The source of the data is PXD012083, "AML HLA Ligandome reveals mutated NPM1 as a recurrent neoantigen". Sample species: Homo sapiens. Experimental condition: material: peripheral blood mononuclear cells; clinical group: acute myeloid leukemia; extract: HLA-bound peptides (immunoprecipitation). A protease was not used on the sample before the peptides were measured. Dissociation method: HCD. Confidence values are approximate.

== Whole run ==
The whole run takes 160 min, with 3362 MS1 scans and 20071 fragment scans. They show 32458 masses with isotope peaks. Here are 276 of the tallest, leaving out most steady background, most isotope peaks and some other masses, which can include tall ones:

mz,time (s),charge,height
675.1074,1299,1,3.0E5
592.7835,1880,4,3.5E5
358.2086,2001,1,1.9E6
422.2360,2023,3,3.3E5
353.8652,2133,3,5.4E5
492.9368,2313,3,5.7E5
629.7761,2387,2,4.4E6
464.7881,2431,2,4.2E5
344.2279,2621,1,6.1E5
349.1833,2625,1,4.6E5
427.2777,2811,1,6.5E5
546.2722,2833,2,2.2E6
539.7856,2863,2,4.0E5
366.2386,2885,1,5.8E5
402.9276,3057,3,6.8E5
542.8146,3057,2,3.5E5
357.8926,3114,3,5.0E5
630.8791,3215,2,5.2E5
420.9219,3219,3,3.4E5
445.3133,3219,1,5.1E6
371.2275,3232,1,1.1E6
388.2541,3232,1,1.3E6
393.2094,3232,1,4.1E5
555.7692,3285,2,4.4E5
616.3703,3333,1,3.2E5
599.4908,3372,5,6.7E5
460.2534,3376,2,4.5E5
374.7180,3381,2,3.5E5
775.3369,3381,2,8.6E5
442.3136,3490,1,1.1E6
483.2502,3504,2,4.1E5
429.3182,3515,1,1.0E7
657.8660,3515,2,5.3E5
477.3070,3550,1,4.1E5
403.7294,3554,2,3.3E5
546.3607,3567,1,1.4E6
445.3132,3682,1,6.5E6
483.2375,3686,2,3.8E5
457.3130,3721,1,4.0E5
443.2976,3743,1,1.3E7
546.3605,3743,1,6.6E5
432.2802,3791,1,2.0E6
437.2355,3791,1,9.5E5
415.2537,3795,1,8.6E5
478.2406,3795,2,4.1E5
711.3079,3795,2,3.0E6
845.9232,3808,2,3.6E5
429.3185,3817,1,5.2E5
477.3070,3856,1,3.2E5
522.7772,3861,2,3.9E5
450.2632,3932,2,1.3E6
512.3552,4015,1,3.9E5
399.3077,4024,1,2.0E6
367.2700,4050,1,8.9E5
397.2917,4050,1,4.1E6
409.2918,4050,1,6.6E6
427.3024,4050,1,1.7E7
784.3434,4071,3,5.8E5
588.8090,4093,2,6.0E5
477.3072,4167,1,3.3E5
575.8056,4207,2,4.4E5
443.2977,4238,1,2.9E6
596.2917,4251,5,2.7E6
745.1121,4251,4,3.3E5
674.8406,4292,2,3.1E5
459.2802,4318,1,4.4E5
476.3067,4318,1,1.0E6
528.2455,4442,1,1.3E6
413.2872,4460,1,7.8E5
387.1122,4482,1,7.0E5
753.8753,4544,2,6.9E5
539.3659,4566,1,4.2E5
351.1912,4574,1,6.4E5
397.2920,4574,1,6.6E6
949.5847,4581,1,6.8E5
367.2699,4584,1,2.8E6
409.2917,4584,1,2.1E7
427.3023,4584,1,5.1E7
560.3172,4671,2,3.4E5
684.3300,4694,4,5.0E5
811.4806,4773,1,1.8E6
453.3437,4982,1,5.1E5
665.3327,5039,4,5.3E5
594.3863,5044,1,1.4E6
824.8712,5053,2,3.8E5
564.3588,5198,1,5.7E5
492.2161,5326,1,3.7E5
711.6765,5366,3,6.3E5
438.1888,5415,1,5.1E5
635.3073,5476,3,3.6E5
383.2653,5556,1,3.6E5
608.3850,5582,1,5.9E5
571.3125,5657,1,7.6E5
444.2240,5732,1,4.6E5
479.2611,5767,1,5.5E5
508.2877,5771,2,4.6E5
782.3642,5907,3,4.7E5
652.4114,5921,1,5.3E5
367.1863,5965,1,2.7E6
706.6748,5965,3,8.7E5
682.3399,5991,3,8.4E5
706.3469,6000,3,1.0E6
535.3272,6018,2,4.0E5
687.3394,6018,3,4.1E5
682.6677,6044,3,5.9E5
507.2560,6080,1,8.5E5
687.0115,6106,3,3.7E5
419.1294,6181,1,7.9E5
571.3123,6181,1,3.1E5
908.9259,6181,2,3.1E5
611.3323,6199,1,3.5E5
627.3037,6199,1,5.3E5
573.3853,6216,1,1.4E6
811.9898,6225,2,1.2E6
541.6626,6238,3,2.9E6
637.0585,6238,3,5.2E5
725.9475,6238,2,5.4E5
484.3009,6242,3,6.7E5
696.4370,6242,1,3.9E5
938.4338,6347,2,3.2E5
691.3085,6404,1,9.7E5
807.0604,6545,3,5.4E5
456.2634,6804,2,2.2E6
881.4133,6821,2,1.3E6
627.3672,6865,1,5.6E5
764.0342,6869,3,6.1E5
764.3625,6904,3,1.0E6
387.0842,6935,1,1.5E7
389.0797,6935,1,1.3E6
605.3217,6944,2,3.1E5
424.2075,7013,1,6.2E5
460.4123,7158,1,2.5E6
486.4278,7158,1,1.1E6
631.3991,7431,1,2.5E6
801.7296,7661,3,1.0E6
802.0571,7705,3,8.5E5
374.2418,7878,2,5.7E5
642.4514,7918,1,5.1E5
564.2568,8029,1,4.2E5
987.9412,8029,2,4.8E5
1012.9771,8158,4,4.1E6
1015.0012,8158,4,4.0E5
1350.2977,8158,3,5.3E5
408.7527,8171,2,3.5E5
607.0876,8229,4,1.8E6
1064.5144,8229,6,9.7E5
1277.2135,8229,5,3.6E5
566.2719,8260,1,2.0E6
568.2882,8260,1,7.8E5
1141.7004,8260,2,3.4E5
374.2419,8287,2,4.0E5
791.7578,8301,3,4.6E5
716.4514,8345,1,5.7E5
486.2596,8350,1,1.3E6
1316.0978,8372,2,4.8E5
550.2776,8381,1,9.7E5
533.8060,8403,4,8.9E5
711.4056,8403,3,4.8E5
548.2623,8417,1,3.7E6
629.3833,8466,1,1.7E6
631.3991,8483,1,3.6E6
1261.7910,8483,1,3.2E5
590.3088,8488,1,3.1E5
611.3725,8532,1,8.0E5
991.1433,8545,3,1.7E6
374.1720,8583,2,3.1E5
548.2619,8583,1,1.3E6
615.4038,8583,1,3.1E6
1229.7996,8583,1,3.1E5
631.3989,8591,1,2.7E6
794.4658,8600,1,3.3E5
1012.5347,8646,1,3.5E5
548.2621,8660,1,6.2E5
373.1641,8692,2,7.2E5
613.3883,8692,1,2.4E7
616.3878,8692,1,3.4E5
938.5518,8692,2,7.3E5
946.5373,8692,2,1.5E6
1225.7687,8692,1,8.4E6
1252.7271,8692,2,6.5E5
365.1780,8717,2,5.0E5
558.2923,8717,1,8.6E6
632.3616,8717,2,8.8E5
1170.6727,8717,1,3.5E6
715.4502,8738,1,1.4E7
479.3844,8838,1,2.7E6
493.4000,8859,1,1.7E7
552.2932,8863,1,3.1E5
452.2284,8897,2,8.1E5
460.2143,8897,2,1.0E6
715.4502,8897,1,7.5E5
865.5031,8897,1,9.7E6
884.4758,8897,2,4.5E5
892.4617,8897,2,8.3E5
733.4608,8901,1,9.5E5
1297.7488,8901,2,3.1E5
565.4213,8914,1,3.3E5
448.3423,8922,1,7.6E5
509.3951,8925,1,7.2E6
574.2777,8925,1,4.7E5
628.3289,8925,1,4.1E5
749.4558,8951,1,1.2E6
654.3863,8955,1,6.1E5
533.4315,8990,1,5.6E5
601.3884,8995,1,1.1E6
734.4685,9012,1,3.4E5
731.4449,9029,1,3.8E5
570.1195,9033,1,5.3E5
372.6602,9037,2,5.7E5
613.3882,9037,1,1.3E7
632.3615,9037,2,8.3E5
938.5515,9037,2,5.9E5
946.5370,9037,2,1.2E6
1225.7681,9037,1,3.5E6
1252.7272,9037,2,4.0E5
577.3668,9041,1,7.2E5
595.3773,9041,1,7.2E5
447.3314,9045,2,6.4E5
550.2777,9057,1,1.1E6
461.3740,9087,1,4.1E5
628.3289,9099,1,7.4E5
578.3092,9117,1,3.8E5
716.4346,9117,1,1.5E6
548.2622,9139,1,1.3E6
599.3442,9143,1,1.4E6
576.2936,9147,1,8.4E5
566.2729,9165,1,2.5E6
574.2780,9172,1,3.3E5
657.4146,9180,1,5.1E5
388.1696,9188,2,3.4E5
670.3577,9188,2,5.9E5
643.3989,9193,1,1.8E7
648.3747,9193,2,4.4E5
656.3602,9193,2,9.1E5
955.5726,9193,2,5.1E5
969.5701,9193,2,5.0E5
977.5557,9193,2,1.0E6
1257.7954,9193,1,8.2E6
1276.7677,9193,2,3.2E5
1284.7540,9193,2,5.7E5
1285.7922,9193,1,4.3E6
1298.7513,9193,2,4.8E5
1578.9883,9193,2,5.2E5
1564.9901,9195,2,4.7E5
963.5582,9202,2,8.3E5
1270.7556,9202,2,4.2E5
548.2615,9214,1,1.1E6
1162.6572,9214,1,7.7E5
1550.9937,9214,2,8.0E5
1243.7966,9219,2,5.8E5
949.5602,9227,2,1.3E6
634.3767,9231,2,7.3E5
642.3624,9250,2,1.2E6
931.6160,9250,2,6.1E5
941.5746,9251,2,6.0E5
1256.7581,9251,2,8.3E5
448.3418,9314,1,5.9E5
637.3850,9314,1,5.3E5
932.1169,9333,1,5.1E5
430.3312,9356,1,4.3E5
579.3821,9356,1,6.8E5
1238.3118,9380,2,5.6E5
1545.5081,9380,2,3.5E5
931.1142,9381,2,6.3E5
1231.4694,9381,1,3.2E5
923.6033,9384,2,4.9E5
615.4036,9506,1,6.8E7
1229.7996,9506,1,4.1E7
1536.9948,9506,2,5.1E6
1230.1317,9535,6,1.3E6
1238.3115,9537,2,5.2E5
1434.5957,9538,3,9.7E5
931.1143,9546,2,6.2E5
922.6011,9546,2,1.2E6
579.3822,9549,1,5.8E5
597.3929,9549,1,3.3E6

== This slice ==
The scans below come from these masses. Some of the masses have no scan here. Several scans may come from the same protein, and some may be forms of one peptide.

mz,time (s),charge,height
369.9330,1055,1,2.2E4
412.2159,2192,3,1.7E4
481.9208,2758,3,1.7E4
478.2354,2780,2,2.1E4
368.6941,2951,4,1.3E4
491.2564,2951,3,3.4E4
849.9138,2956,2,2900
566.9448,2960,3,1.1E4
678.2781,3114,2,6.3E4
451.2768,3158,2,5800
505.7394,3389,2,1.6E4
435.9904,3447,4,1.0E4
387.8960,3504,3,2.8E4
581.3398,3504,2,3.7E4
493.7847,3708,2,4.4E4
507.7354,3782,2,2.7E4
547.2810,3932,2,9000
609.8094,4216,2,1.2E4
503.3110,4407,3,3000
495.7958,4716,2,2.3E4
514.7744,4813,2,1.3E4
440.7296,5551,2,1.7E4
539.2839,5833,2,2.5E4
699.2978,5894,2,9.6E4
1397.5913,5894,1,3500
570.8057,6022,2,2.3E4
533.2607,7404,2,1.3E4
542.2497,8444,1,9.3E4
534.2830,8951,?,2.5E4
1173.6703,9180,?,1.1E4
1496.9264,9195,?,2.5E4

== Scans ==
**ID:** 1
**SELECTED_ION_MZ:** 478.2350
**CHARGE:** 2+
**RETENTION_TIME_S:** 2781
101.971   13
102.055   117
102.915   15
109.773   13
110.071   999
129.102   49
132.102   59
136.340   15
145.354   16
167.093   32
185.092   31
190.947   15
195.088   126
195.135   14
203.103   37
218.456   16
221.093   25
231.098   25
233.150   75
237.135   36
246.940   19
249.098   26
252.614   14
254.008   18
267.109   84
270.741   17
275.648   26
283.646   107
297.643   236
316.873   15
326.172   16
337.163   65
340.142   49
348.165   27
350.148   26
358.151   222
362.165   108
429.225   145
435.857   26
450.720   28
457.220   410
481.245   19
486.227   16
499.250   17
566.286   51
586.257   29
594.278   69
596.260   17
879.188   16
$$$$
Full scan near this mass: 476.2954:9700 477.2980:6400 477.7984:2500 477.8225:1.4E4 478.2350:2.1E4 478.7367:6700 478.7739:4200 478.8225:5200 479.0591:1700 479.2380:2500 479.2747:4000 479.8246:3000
Peptide call: HGYVHETL
Posterior probability: 99%
Lower-ranked matches: none
Fragment assignments: 102.06 is imm E, 110.07 is imm H, 132.10 is y1, 167.09 is a2, 195.09 is b2, 203.10 is internal ET-28, 221.09 is internal GY, 231.10 is internal ET, 233.15 is y2, 237.14 is internal VH, 249.10 is internal HE-18, 267.11 is internal HE, 297.64 is b5(2+), 340.14 is b3-18, 358.15 is b3, 362.17 is b6(2+), 429.23 is a4, 457.22 is b4, 481.25 is y4-18, 499.25 is y4, 566.29 is a5, 594.28 is b5

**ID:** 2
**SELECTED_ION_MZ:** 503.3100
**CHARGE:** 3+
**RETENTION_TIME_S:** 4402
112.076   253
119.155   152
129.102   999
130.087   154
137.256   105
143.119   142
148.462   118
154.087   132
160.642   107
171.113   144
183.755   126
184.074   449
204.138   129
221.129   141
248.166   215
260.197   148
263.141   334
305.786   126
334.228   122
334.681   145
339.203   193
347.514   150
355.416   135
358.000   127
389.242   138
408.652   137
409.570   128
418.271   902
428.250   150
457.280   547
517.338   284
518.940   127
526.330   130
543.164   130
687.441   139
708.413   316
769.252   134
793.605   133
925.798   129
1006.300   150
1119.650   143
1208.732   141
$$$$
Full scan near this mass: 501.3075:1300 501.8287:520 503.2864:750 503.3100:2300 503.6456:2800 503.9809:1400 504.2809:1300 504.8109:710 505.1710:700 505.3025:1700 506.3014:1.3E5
Peptide call: KQSLPPGLAVKELK
Posterior probability: 90%
Lower-ranked matches: none
Fragment assignments: 129.10 is y1-18, 130.09 is y1-17, 260.20 is y2, 339.20 is internal PGLA, 389.24 is y3, 428.25 is internal AVKE, 457.28 is b4, 517.34 is y4, 526.33 is y10(2+), 687.44 is y6, 708.41 is b7

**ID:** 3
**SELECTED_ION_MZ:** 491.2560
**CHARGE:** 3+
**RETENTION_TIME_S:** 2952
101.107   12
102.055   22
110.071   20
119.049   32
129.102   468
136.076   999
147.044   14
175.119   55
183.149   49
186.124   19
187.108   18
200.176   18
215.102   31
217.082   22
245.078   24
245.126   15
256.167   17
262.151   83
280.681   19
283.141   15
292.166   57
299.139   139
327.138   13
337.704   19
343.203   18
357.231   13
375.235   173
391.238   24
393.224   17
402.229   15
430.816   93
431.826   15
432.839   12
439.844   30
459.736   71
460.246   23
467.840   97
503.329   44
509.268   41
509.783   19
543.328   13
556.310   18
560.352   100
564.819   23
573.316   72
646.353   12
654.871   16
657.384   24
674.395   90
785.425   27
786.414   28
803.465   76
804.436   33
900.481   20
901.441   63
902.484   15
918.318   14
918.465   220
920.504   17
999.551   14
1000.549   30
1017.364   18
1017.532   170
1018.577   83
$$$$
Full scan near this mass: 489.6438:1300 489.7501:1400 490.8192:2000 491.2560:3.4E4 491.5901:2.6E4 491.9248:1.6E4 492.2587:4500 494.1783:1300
Peptide call: YYKVDENGKISR
Posterior probability: 99%
Lower-ranked matches: none
Fragment assignments: 101.11 is imm K, 102.06 is imm E, 136.08 is imm Y, 175.12 is y1, 186.12 is internal GK, 187.11 is internal VD-28, 215.10 is internal VD, 217.08 is internal DE-28, 245.08 is internal DE, 245.13 is y2-17, 262.15 is y2, 280.68 is y5(2+), 292.17 is internal YK, 299.14 is a2, 327.14 is b2, 337.70 is y6(2+), 375.24 is y3, 459.74 is y8(2+), 503.33 is y4, 509.27 is y9(2+), 543.33 is y5-17, 560.35 is y5, 573.32 is y10(2+), 674.40 is y6, 785.43 is y7-18, 786.41 is y7-17, 901.44 is y8-17, 918.47 is y8, 1017.53 is y9

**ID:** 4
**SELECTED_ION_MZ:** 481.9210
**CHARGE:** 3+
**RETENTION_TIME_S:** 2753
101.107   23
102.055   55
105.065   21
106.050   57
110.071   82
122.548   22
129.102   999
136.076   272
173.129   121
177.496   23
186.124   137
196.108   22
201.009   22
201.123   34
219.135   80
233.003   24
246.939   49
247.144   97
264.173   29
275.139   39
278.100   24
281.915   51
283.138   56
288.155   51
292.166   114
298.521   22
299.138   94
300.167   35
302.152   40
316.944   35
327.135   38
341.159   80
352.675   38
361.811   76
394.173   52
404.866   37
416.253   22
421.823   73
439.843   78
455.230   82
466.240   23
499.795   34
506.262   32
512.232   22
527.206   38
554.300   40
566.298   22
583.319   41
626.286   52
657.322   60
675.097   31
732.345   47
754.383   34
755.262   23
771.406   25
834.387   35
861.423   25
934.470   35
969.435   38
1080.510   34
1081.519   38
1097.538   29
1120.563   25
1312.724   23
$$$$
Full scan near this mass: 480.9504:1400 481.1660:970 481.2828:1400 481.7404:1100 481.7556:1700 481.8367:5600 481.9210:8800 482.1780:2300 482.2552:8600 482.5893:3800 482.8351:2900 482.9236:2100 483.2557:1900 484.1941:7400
Peptide call: KYYKVDENGKIS
Posterior probability: 99%
Lower-ranked matches: none
Fragment assignments: 101.11 is a1, 102.06 is imm E, 106.05 is y1, 136.08 is imm Y, 201.12 is y2-18, 219.14 is y2, 264.17 is a2, 275.14 is b2-17, 292.17 is b2, 300.17 is internal NGK, 455.23 is b3, 506.26 is internal YKVD, 554.30 is internal YYKV, 566.30 is b4-17, 583.32 is b4, 861.42 is y8, 1080.51 is b9-17, 1081.52 is b9-17+i, 1097.54 is b9

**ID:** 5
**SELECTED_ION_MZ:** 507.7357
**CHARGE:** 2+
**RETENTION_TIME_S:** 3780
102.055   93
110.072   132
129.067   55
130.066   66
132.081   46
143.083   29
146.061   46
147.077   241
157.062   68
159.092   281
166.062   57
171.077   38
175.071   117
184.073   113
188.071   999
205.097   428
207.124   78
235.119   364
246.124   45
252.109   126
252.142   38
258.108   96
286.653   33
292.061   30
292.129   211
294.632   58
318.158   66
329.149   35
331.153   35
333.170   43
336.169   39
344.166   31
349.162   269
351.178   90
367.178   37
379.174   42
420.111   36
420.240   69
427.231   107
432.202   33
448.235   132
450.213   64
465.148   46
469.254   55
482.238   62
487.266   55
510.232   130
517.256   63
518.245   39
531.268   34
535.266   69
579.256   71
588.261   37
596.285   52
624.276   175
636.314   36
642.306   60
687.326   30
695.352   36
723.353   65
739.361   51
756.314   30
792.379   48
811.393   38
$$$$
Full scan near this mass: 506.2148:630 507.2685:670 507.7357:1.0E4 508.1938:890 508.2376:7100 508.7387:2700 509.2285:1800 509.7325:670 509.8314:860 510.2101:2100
Peptide call: SSTPHNVSW
Posterior probability: 99%
Lower-ranked matches: none
Fragment assignments: 110.07 is imm H, 147.08 is a2, 157.06 is b2-18, 159.09 is imm W, 175.07 is b2, 205.10 is y1, 258.11 is b3-18, 292.13 is y2, 318.16 is internal TPH-18, 336.17 is internal TPH, 349.16 is internal PHN, 351.18 is internal HNV, 448.24 is internal PHNV, 450.21 is internal TPHN, 482.24 is a5, 510.23 is b5, 535.27 is internal PHNVS, 624.28 is b6, 642.31 is y5, 695.35 is a7, 723.35 is b7, 739.36 is y6, 792.38 is b8-18

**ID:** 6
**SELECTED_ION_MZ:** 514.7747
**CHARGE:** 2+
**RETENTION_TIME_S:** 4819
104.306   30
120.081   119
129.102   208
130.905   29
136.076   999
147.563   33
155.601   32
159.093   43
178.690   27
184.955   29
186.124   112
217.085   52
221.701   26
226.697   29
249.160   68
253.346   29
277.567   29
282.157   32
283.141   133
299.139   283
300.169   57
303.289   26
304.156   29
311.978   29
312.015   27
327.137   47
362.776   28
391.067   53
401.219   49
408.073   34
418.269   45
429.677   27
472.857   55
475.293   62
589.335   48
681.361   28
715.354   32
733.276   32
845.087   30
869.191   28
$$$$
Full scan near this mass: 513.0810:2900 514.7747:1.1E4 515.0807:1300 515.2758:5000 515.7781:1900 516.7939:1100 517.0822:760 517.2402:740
Peptide call: not identified

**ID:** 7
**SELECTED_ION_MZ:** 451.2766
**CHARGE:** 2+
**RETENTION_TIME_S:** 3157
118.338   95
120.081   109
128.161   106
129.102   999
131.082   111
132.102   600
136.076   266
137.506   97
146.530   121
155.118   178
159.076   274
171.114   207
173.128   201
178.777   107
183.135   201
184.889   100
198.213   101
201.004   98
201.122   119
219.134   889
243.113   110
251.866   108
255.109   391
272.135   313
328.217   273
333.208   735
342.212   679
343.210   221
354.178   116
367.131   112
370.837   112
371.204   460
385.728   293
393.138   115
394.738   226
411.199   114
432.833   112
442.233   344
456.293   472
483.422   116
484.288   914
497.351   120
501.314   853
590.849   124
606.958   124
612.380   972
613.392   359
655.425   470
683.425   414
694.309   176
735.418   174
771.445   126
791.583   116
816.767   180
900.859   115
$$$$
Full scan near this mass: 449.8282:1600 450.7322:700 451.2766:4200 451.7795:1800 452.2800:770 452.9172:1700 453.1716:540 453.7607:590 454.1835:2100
Peptide call: DRVIKASL
Posterior probability: 98%
Lower-ranked matches: none
Fragment assignments: 131.08 is internal AS-28, 132.10 is y1, 159.08 is internal AS, 201.12 is y2-18, 219.13 is y2, 255.11 is b2-17, 272.14 is b2, 333.21 is b6-18(2+), 342.21 is b6(2+), 343.21 is a3, 354.18 is b3-17, 371.20 is b3, 385.73 is b7(2+), 456.29 is a4, 484.29 is b4, 612.38 is b5, 613.39 is y6-17, 655.43 is a6, 683.43 is b6

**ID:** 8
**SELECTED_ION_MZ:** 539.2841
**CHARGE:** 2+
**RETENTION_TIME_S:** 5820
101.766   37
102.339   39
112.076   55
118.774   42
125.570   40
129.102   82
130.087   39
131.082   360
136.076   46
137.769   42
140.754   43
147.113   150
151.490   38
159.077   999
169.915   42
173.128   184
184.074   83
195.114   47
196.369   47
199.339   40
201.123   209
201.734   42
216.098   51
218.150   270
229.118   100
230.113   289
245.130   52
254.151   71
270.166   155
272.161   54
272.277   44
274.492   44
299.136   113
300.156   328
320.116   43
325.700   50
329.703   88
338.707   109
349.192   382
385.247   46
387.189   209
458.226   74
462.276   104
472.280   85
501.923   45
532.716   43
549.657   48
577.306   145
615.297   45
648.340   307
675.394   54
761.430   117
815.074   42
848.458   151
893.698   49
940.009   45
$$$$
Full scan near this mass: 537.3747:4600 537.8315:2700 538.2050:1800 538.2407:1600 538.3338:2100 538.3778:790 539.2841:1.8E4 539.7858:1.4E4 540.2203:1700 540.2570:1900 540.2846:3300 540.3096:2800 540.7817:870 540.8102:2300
Peptide call: TGASLADIMAK
Posterior probability: 99%
Lower-ranked matches: none
Fragment assignments: 129.10 is y1-18, 130.09 is y1-17, 131.08 is a2, 147.11 is y1, 159.08 is b2, 201.12 is y2-17, 216.10 is internal GAS, 218.15 is y2, 229.12 is internal DI, 230.11 is b3, 254.15 is internal ASL-18, 272.16 is internal ASL, 299.14 is b4-18, 300.16 is internal LAD, 349.19 is y3, 387.19 is internal SLAD, 462.28 is y4, 577.31 is y5, 648.34 is y6, 761.43 is y7, 848.46 is y8

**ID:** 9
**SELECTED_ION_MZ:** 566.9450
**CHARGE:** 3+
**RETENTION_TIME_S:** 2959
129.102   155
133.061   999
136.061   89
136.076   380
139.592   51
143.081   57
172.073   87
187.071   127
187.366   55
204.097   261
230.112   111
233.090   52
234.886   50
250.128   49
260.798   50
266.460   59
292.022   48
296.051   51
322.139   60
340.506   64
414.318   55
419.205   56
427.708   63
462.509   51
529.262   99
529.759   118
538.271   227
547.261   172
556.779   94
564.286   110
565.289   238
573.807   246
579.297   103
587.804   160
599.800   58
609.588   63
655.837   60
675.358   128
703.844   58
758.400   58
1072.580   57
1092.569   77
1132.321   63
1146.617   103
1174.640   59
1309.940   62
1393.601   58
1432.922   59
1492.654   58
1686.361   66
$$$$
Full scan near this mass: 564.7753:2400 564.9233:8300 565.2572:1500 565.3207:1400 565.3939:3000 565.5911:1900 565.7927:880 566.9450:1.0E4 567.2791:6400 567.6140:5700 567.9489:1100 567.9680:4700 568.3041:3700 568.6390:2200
Peptide call: RDFGAKTQNGVYSAAN
Posterior probability: 90%
Lower-ranked matches: none
Fragment assignments: 133.06 is y1, 136.08 is imm Y, 143.08 is internal AA, 172.07 is internal NG, 187.07 is y2-17, 204.10 is y2, 230.11 is internal TQ, 322.14 is internal YSA, 419.21 is b3, 529.26 is b10-18(2+), 529.76 is b10-17(2+), 538.27 is b10(2+), 547.26 is b5, 579.30 is b11-17(2+), 587.80 is b11(2+), 675.36 is b6, 703.84 is b13-18(2+), 758.40 is b7-18

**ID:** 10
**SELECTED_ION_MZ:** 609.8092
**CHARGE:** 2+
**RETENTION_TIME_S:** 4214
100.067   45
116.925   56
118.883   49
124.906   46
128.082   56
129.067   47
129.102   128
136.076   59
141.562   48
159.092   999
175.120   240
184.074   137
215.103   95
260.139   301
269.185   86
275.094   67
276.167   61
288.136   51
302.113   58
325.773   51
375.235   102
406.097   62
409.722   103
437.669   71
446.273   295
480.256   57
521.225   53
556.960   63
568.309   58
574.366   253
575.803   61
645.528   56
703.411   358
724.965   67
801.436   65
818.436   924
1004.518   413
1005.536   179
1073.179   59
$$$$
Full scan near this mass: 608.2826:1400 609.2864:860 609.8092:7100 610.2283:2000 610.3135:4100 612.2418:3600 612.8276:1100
Peptide call: [Acetyl]-ATWDEKAVTR
Posterior probability: 99%
Lower-ranked matches: none
Fragment assignments: 159.09 is imm W, 175.12 is y1, 215.10 is b2, 260.14 is internal TW-28, 276.17 is y2, 288.14 is internal TW, 302.11 is internal WD, 375.24 is y3, 409.72 is y7(2+), 446.27 is y4, 574.37 is y5, 703.41 is y6, 818.44 is y7, 1004.52 is y8

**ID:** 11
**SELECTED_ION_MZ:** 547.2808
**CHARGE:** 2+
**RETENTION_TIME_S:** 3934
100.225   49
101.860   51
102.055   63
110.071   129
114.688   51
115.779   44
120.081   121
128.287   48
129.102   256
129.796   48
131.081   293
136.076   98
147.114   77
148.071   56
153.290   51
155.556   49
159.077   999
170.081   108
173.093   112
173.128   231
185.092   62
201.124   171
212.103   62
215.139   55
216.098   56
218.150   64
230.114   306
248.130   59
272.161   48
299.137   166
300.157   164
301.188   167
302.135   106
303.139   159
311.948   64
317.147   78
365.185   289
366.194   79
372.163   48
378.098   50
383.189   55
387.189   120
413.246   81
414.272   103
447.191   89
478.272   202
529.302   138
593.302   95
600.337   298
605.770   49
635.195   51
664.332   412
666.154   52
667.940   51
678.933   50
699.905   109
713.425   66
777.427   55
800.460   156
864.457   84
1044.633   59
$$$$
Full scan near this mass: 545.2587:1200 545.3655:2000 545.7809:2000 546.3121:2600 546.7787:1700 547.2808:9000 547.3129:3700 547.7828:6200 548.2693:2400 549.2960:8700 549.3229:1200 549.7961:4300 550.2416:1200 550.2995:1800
Against scan 8, the neutral mass is about 15.99 Da heavier. Recurring here: scan 8's b2, b3, y1 and y2. Moved by the same mass: scan 8's y3 to 365.19, y4 to 478.27, y5 to 593.30, y6 to 664.33, y7 to 777.43.
Peptide call: TGASLADIM[Oxidation]AK
Posterior probability: 99%
Lower-ranked matches: none
Fragment assignments: 129.10 is y1-18, 131.08 is a2, 147.11 is y1, 159.08 is b2, 201.12 is y2-17, 212.10 is b3-18, 216.10 is internal GAS, 218.15 is y2, 230.11 is b3, 272.16 is internal ASL, 299.14 is b4-18, 300.16 is internal LAD, 301.19 is y3-64, 317.15 is b4, 365.19 is y3, 387.19 is internal SLAD, 414.27 is y4-64, 447.19 is internal ADIM[Oxidation], 478.27 is y4, 529.30 is y5-64, 593.30 is y5, 600.34 is y6-64, 664.33 is y6, 713.43 is y7-64, 777.43 is y7, 800.46 is y8-64, 864.46 is y8

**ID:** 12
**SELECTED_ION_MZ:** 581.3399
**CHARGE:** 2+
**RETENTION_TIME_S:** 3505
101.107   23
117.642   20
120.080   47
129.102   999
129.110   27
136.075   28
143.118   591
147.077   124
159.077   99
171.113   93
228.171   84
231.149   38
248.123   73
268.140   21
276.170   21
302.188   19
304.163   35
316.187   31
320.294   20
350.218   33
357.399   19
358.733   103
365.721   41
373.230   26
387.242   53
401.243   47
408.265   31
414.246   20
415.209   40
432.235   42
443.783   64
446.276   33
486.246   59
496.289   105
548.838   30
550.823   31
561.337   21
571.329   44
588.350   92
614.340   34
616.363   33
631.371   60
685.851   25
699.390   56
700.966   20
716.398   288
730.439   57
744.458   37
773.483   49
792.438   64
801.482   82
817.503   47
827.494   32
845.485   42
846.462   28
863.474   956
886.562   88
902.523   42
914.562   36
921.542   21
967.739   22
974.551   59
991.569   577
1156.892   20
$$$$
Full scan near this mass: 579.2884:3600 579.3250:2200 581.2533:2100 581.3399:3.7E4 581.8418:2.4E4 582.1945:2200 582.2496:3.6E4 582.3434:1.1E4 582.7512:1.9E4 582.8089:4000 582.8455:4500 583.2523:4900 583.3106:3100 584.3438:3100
Peptide call: AVKFQRAITGA
Posterior probability: 99%
Lower-ranked matches: none
Fragment assignments: 101.11 is imm K, 120.08 is imm F, 143.12 is a2, 147.08 is y2, 159.08 is internal TG, 171.11 is b2, 228.17 is internal VK, 248.12 is y3, 276.17 is internal KF, 365.72 is b6(2+), 401.24 is b7(2+), 432.24 is y8(2+), 446.28 is b4, 496.29 is y9(2+), 571.33 is y6-17, 588.35 is y6, 699.39 is y7-17, 716.40 is y7, 730.44 is b6, 773.48 is a7, 801.48 is b7, 846.46 is y8-17, 863.47 is y8, 886.56 is a8, 914.56 is b8, 974.55 is y9-17, 991.57 is y9

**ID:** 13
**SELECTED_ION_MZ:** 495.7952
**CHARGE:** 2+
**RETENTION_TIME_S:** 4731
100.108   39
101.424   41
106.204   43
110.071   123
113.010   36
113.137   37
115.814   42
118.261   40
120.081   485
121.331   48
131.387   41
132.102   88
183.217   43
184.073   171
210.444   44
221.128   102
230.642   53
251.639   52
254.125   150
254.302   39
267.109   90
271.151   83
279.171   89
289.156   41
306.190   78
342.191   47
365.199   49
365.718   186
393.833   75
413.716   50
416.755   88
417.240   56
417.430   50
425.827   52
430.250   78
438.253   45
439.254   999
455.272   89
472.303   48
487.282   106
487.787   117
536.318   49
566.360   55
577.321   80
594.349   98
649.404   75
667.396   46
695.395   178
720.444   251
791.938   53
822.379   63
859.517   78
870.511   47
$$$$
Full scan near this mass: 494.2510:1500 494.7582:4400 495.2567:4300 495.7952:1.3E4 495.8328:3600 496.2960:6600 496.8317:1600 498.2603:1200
Peptide call: NRALRTFL
Posterior probability: 99%
Lower-ranked matches: none
Fragment assignments: 120.08 is imm F, 132.10 is y1, 254.13 is b2-17, 271.15 is b2, 279.17 is y2, 306.19 is b5(2+), 342.19 is b3, 430.25 is b7(2+), 438.25 is b4-17, 455.27 is b4, 487.28 is p-17(2+), 487.79 is p-17(2+)+i, 536.32 is y4, 594.35 is b5-17, 649.40 is y5, 695.40 is b6-17, 720.44 is y6, 859.52 is y7-17

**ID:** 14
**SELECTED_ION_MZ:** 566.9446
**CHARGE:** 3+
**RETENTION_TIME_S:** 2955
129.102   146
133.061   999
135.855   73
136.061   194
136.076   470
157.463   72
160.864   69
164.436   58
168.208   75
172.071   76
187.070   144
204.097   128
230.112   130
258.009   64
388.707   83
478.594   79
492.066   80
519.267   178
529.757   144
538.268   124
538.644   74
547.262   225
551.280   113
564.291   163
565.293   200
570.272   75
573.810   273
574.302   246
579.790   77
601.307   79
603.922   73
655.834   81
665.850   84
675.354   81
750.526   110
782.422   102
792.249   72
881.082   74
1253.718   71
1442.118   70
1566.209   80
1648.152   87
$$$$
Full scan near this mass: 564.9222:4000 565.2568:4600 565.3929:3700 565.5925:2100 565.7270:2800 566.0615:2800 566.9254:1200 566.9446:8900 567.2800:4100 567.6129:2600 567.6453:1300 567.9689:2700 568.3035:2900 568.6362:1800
The same precursor as scan 9 and at about the same time. Shared peaks include that scan's b5, b6, b10(2+), y1 and y2.
Peptide call: RDFGAKTQNGVYSAAN
Posterior probability: 90%
Lower-ranked matches: none
Fragment assignments: 133.06 is y1, 136.08 is imm Y, 172.07 is internal NG, 187.07 is y2-17, 204.10 is y2, 230.11 is internal TQ, 388.71 is b7(2+), 519.27 is a5, 529.76 is b10-17(2+), 538.27 is b10(2+), 547.26 is b5, 675.35 is b6

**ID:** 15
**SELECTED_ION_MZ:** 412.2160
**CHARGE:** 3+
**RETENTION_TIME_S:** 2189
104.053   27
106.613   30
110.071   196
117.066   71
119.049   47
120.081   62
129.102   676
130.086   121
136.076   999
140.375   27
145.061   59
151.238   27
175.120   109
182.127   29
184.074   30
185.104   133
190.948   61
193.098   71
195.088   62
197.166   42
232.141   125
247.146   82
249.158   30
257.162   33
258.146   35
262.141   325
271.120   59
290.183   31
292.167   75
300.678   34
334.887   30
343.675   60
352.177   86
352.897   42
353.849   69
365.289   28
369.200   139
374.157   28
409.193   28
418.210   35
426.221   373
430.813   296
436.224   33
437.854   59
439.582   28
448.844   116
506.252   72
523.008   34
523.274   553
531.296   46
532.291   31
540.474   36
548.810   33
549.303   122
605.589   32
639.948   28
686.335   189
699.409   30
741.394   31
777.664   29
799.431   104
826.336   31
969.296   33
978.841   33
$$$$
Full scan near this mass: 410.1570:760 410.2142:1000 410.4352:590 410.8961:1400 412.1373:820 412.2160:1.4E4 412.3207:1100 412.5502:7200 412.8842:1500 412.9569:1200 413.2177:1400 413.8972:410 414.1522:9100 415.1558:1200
Peptide call: SGYKIYPGHGR
Posterior probability: 99%
Lower-ranked matches: none
Fragment assignments: 110.07 is imm H, 117.07 is a2, 136.08 is imm Y, 145.06 is b2, 175.12 is y1, 185.10 is y3(2+), 195.09 is internal GH, 232.14 is y2, 262.14 is y5(2+), 292.17 is internal YK, 343.68 is y6(2+), 352.18 is y3-17, 369.20 is y3, 409.19 is y4-17, 418.21 is b4-18, 426.22 is y4, 436.22 is b4, 506.25 is y5-17, 523.27 is y5, 531.30 is b5-18, 549.30 is b5, 686.34 is y6

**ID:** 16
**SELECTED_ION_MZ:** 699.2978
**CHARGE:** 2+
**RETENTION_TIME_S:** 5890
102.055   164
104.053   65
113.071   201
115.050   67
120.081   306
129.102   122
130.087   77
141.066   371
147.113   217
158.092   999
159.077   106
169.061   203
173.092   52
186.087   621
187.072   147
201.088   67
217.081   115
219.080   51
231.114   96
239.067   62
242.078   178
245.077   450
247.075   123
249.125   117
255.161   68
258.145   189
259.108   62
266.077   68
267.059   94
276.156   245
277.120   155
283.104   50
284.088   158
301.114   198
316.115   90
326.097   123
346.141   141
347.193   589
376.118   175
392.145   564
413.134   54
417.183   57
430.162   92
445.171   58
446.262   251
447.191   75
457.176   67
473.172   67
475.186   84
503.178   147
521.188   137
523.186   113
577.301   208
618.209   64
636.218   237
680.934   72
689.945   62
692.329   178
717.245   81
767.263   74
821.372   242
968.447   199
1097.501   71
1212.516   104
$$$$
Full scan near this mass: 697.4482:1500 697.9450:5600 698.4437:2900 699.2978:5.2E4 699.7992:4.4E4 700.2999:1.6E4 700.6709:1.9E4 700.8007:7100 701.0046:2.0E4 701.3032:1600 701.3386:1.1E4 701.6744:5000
Peptide call: NADEFEDMVAEK
Posterior probability: 99%
Lower-ranked matches: none
Fragment assignments: 102.06 is imm E, 104.05 is imm M, 120.08 is imm F, 129.10 is y1-18, 130.09 is y1-17, 147.11 is y1, 158.09 is a2, 159.08 is internal AD-28, 169.06 is b2-17, 173.09 is internal AE-28, 186.09 is b2, 187.07 is internal AD, 201.09 is internal AE, 217.08 is internal DE-28, 219.08 is internal DM-28, 245.08 is internal DE, 247.08 is internal DM, 249.13 is internal EF-28, 258.15 is y2-18, 259.11 is internal EF-18, 276.16 is y2, 277.12 is internal EF, 283.10 is b3-18, 284.09 is b3-17, 301.11 is b3, 316.12 is internal ADE, 346.14 is internal DMV, 347.19 is y3, 376.12 is internal EDM, 392.15 is internal DEF, 413.13 is b4-17, 417.18 is internal DMVA, 430.16 is b4, 446.26 is y4, 475.19 is internal EDMV, 521.19 is internal DEFE, 523.19 is internal FEDM, 577.30 is y5, 692.33 is y6, 821.37 is y7, 968.45 is y8, 1212.52 is y10

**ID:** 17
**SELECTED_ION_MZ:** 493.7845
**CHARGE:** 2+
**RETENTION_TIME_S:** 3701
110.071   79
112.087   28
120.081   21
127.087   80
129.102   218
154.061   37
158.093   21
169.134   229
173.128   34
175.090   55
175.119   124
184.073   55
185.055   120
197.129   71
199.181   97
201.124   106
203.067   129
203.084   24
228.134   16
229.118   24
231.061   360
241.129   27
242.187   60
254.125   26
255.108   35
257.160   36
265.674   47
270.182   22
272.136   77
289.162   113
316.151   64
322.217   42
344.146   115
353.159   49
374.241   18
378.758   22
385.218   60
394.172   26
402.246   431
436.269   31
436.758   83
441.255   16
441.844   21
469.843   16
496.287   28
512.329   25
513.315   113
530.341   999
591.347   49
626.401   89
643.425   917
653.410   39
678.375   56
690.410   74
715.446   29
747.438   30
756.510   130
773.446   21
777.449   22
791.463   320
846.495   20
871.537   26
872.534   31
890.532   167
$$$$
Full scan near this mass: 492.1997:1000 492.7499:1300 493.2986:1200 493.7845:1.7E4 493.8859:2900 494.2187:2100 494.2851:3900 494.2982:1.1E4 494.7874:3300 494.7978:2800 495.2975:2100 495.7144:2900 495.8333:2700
Peptide call: DDIIKLNR
Posterior probability: 99%
Lower-ranked matches: none
Fragment assignments: 112.09 is imm R-17, 158.09 is y1-17, 175.12 is y1, 201.12 is internal DI-28, 203.07 is a2, 228.13 is internal LN, 229.12 is internal DI, 231.06 is b2, 242.19 is internal IK, 257.16 is y4-17(2+), 265.67 is y4(2+), 272.14 is y2-17, 289.16 is y2, 316.15 is a3, 322.22 is y5(2+), 344.15 is b3, 378.76 is y6(2+), 385.22 is y3-17, 402.25 is y3, 436.27 is y7(2+), 512.33 is y4-18, 513.32 is y4-17, 530.34 is y4, 626.40 is y5-17, 643.43 is y5, 756.51 is y6, 871.54 is y7

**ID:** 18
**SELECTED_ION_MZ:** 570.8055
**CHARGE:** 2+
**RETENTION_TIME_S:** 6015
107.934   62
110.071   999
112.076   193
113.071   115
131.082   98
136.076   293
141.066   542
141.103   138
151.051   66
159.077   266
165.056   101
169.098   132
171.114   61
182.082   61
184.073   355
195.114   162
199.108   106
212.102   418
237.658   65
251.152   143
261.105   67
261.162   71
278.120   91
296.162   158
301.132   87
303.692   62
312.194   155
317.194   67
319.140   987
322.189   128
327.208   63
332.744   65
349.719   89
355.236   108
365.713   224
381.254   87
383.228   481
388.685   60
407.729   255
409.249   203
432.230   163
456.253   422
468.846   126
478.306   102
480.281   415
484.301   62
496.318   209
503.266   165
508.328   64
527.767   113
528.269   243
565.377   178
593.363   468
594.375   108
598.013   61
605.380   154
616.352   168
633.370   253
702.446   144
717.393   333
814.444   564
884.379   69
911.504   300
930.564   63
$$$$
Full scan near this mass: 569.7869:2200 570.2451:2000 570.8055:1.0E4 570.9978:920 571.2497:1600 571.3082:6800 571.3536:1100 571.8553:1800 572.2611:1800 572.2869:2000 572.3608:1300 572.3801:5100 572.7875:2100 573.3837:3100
Peptide call: GTAPPTLALHY
Posterior probability: 99%
Lower-ranked matches: none
Fragment assignments: 110.07 is imm H, 131.08 is a2, 136.08 is imm Y, 141.07 is b2-18, 141.10 is internal AP-28, 159.08 is b2, 169.10 is internal AP, 171.11 is internal PT-28, 182.08 is y1, 195.11 is internal PP, 199.11 is internal PT, 212.10 is b3-18, 251.15 is internal LH, 296.16 is internal PPT, 301.13 is y2-18, 312.19 is internal PTL, 319.14 is y2, 322.19 is internal ALH, 383.23 is internal PTLA, 407.73 is y7(2+), 409.25 is internal PPTL, 432.23 is y3, 456.25 is y8(2+), 480.28 is internal PPTLA, 496.32 is internal PTLAL, 503.27 is y4, 616.35 is y5, 717.39 is y6, 814.44 is y7, 911.50 is y8

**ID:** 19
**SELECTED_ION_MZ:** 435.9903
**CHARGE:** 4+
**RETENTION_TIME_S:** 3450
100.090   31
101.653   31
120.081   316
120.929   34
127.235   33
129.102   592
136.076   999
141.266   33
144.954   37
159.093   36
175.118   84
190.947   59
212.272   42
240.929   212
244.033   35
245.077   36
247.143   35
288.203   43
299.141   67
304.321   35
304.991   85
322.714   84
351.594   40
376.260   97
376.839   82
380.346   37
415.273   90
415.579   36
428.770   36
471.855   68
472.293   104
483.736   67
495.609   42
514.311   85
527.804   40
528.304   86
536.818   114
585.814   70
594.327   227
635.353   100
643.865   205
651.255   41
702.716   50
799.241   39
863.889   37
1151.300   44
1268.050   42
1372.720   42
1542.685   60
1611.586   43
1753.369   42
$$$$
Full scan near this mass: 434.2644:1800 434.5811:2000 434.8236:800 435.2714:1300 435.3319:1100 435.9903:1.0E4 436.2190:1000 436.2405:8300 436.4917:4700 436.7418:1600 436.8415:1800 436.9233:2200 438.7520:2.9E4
Relative to scan 3, this peptide measures about 269.19 Da heavier. Recurring here: that scan's y1. Shifted by that mass, divided by the ion's charge: that scan's y5(2+) to 415.27 (y7(2+) here), y6(2+) to 472.29 (y8(2+) here), y8(2+) to 594.33 (y10(2+) here), y9(2+) to 643.87 (y11(2+) here).
Peptide call: YYKVDENGKISRLR
Posterior probability: 99%
Lower-ranked matches: none
Fragment assignments: 136.08 is imm Y, 175.12 is y1, 245.08 is internal DE, 288.20 is y2, 299.14 is a2, 322.71 is y5(2+), 415.27 is y7(2+), 472.29 is y8(2+), 514.31 is y4-17, 527.80 is y9-18(2+), 528.30 is y9-17(2+), 536.82 is y9(2+), 585.81 is y10-17(2+), 594.33 is y10(2+), 635.35 is y11-17(2+), 643.87 is y11(2+)

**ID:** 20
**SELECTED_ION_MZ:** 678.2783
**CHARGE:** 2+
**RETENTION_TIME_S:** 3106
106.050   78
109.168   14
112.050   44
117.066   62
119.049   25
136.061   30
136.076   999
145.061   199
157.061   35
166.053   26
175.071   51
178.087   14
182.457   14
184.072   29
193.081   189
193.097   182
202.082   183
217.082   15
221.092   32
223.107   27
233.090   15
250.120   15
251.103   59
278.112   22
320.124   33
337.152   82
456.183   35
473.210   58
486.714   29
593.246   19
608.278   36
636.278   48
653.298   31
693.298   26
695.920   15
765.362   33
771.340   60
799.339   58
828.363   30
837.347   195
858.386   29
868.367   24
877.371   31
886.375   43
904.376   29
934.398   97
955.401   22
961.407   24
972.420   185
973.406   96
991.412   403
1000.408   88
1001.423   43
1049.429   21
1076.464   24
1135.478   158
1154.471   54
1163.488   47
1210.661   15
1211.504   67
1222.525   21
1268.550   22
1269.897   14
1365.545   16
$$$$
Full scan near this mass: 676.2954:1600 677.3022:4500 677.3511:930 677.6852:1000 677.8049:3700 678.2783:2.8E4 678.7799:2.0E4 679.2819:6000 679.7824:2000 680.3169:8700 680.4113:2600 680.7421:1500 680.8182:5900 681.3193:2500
Peptide call: SGGYGGSRDYYSS
Posterior probability: 99%
Lower-ranked matches: none
Fragment assignments: 106.05 is y1, 117.07 is a2, 136.08 is imm Y, 145.06 is b2, 175.07 is y2-18, 184.07 is b3-18, 193.08 is y2, 193.10 is internal GY-28, 202.08 is b3, 221.09 is internal GY, 223.11 is internal YS-28, 251.10 is internal YS, 278.11 is internal GGY, 837.35 is b9, 877.37 is y7, 934.40 is y8, 972.42 is a10, 973.41 is y9-18, 991.41 is y9, 1000.41 is b10, 1135.48 is a11, 1154.47 is y10, 1163.49 is b11, 1211.50 is y11

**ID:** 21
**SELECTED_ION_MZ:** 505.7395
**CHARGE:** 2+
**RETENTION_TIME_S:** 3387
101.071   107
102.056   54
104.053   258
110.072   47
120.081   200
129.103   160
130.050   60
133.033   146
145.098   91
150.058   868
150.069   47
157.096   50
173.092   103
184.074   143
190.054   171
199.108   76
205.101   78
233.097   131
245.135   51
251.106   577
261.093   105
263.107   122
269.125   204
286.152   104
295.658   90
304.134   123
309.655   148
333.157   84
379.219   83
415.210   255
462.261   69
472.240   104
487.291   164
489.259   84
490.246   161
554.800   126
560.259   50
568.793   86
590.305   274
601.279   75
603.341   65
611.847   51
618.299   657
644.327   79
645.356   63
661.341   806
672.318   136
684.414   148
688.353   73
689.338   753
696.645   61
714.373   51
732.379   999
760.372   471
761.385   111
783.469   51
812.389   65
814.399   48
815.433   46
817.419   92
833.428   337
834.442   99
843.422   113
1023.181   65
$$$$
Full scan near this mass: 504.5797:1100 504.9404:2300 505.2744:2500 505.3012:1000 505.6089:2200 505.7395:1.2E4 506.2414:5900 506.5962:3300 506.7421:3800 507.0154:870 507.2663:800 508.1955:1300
Peptide call: ERFGQAATM
Posterior probability: 99%
Lower-ranked matches: none
Fragment assignments: 101.07 is imm Q, 102.06 is a1, 104.05 is imm M, 120.08 is imm F, 145.10 is internal AT-28, 150.06 is y1, 173.09 is internal AT, 233.10 is y2-18, 251.11 is y2, 269.13 is b2-17, 286.15 is b2, 304.13 is y3-18, 309.66 is b5(2+), 333.16 is internal FGQ, 415.21 is b3-18, 489.26 is internal RFGQ, 490.25 is b4, 590.31 is a5, 601.28 is b5-17, 618.30 is b5, 661.34 is a6, 672.32 is b6-17, 689.34 is b6, 732.38 is a7, 760.37 is b7, 843.42 is b8-18

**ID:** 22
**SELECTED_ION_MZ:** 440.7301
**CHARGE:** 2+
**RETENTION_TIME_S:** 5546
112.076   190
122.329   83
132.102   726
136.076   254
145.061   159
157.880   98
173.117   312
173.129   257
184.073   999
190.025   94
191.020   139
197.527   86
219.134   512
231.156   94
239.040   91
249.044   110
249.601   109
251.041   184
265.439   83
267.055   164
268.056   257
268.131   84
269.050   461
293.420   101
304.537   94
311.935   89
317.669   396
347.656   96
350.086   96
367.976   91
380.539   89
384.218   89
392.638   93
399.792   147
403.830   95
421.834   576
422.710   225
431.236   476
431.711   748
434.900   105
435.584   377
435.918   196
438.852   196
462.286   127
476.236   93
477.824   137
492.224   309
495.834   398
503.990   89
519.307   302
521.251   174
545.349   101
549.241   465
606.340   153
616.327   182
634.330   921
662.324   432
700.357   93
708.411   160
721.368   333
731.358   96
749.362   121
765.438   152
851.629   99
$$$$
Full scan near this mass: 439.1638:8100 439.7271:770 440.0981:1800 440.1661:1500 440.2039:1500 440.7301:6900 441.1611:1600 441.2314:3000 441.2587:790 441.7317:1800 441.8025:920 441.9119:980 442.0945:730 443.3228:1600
Peptide call: DGYRGISL
Posterior probability: 99%
Lower-ranked matches: none
Fragment assignments: 132.10 is y1, 136.08 is imm Y, 145.06 is a2, 219.13 is y2, 492.22 is b4, 521.25 is a5, 545.35 is y5, 549.24 is b5, 662.32 is b6, 708.41 is y6, 721.37 is a7, 731.36 is b7-18, 749.36 is b7, 765.44 is y7

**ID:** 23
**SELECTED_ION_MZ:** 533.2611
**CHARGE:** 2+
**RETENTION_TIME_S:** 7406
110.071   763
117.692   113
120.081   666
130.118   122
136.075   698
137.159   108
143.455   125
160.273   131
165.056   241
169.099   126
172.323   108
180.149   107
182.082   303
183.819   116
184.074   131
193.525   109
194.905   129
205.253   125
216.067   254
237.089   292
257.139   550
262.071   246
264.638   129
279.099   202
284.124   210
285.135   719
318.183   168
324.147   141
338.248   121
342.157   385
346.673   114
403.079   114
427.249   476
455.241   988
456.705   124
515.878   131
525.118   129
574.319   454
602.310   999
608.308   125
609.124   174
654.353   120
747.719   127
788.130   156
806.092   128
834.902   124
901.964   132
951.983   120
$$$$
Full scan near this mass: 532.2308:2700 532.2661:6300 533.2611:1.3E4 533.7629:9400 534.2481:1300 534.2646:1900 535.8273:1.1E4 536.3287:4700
Peptide call: HFGLFPANY
Posterior probability: 99%
Lower-ranked matches: none
Fragment assignments: 110.07 is imm H, 120.08 is imm F, 136.08 is imm Y, 169.10 is internal PA, 182.08 is y1, 257.14 is a2, 279.10 is y2-17, 285.14 is b2, 318.18 is internal FGL, 324.15 is b3-18, 342.16 is b3, 427.25 is a4, 455.24 is b4, 574.32 is a5, 602.31 is b5

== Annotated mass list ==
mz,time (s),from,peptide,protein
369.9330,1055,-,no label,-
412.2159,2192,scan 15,SGYKIYPGHGR,RPL24
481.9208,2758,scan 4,KYYKVDENGKIS,RPS27A
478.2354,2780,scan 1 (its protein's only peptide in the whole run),HGYVHETL,CRBN (rests on one peptide)
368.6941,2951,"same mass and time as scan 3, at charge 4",YYKVDENGKISR,RPS27A
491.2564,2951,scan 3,YYKVDENGKISR,RPS27A
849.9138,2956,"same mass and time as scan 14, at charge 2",RDFGAKTQNGVYSAAN,DDX5
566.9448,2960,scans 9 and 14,RDFGAKTQNGVYSAAN,DDX5
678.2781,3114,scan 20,SGGYGGSRDYYSS,CIRBP
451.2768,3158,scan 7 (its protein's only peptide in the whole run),DRVIKASL,IFT80 (rests on one peptide)
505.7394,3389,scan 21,ERFGQAATM,NONO
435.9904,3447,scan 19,YYKVDENGKISRLR,RPS27A
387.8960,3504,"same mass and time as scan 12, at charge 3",AVKFQRAITGA,RPL24
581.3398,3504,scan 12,AVKFQRAITGA,RPL24
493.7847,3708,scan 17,DDIIKLNR,ALYREF (or a close relative)
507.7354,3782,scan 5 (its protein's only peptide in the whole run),SSTPHNVSW,CASP4 (or a close relative) (rests on one peptide)
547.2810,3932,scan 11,TGASLADIM[Oxidation]AK,RPL24
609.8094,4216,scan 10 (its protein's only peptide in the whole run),[Acetyl]-ATWDEKAVTR,HVCN1 (rests on one peptide)
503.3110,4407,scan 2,KQSLPPGLAVKELK,RPL38
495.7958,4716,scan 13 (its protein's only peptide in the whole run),NRALRTFL,SRGAP2 (or a close relative) (rests on one peptide)
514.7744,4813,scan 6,no label,-
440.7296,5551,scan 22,DGYRGISL,LYZ
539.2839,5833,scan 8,TGASLADIMAK,RPL24
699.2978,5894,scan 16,NADEFEDMVAEK,RPL10
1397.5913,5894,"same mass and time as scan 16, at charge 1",NADEFEDMVAEK,RPL10
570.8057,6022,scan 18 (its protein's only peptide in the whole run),GTAPPTLALHY,LYL1 (rests on one peptide)
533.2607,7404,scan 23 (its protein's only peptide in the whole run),HFGLFPANY,HCLS1 (rests on one peptide)
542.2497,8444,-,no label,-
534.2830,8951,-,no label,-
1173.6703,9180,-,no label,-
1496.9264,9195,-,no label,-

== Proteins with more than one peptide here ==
- Scans 3, 4 and 19: 3 peptides of Ubiquitin-ribosomal protein eS31 fusion protein (RPS27A, P62979). These scans cover residues 104-118 of its 156 residues.
- Scans 8, 11, 12 and 15: 3 peptides of Large ribosomal subunit protein eL24 (RPL24, P83731). These scans cover residues 9-19 and 75-93 of its 157 residues.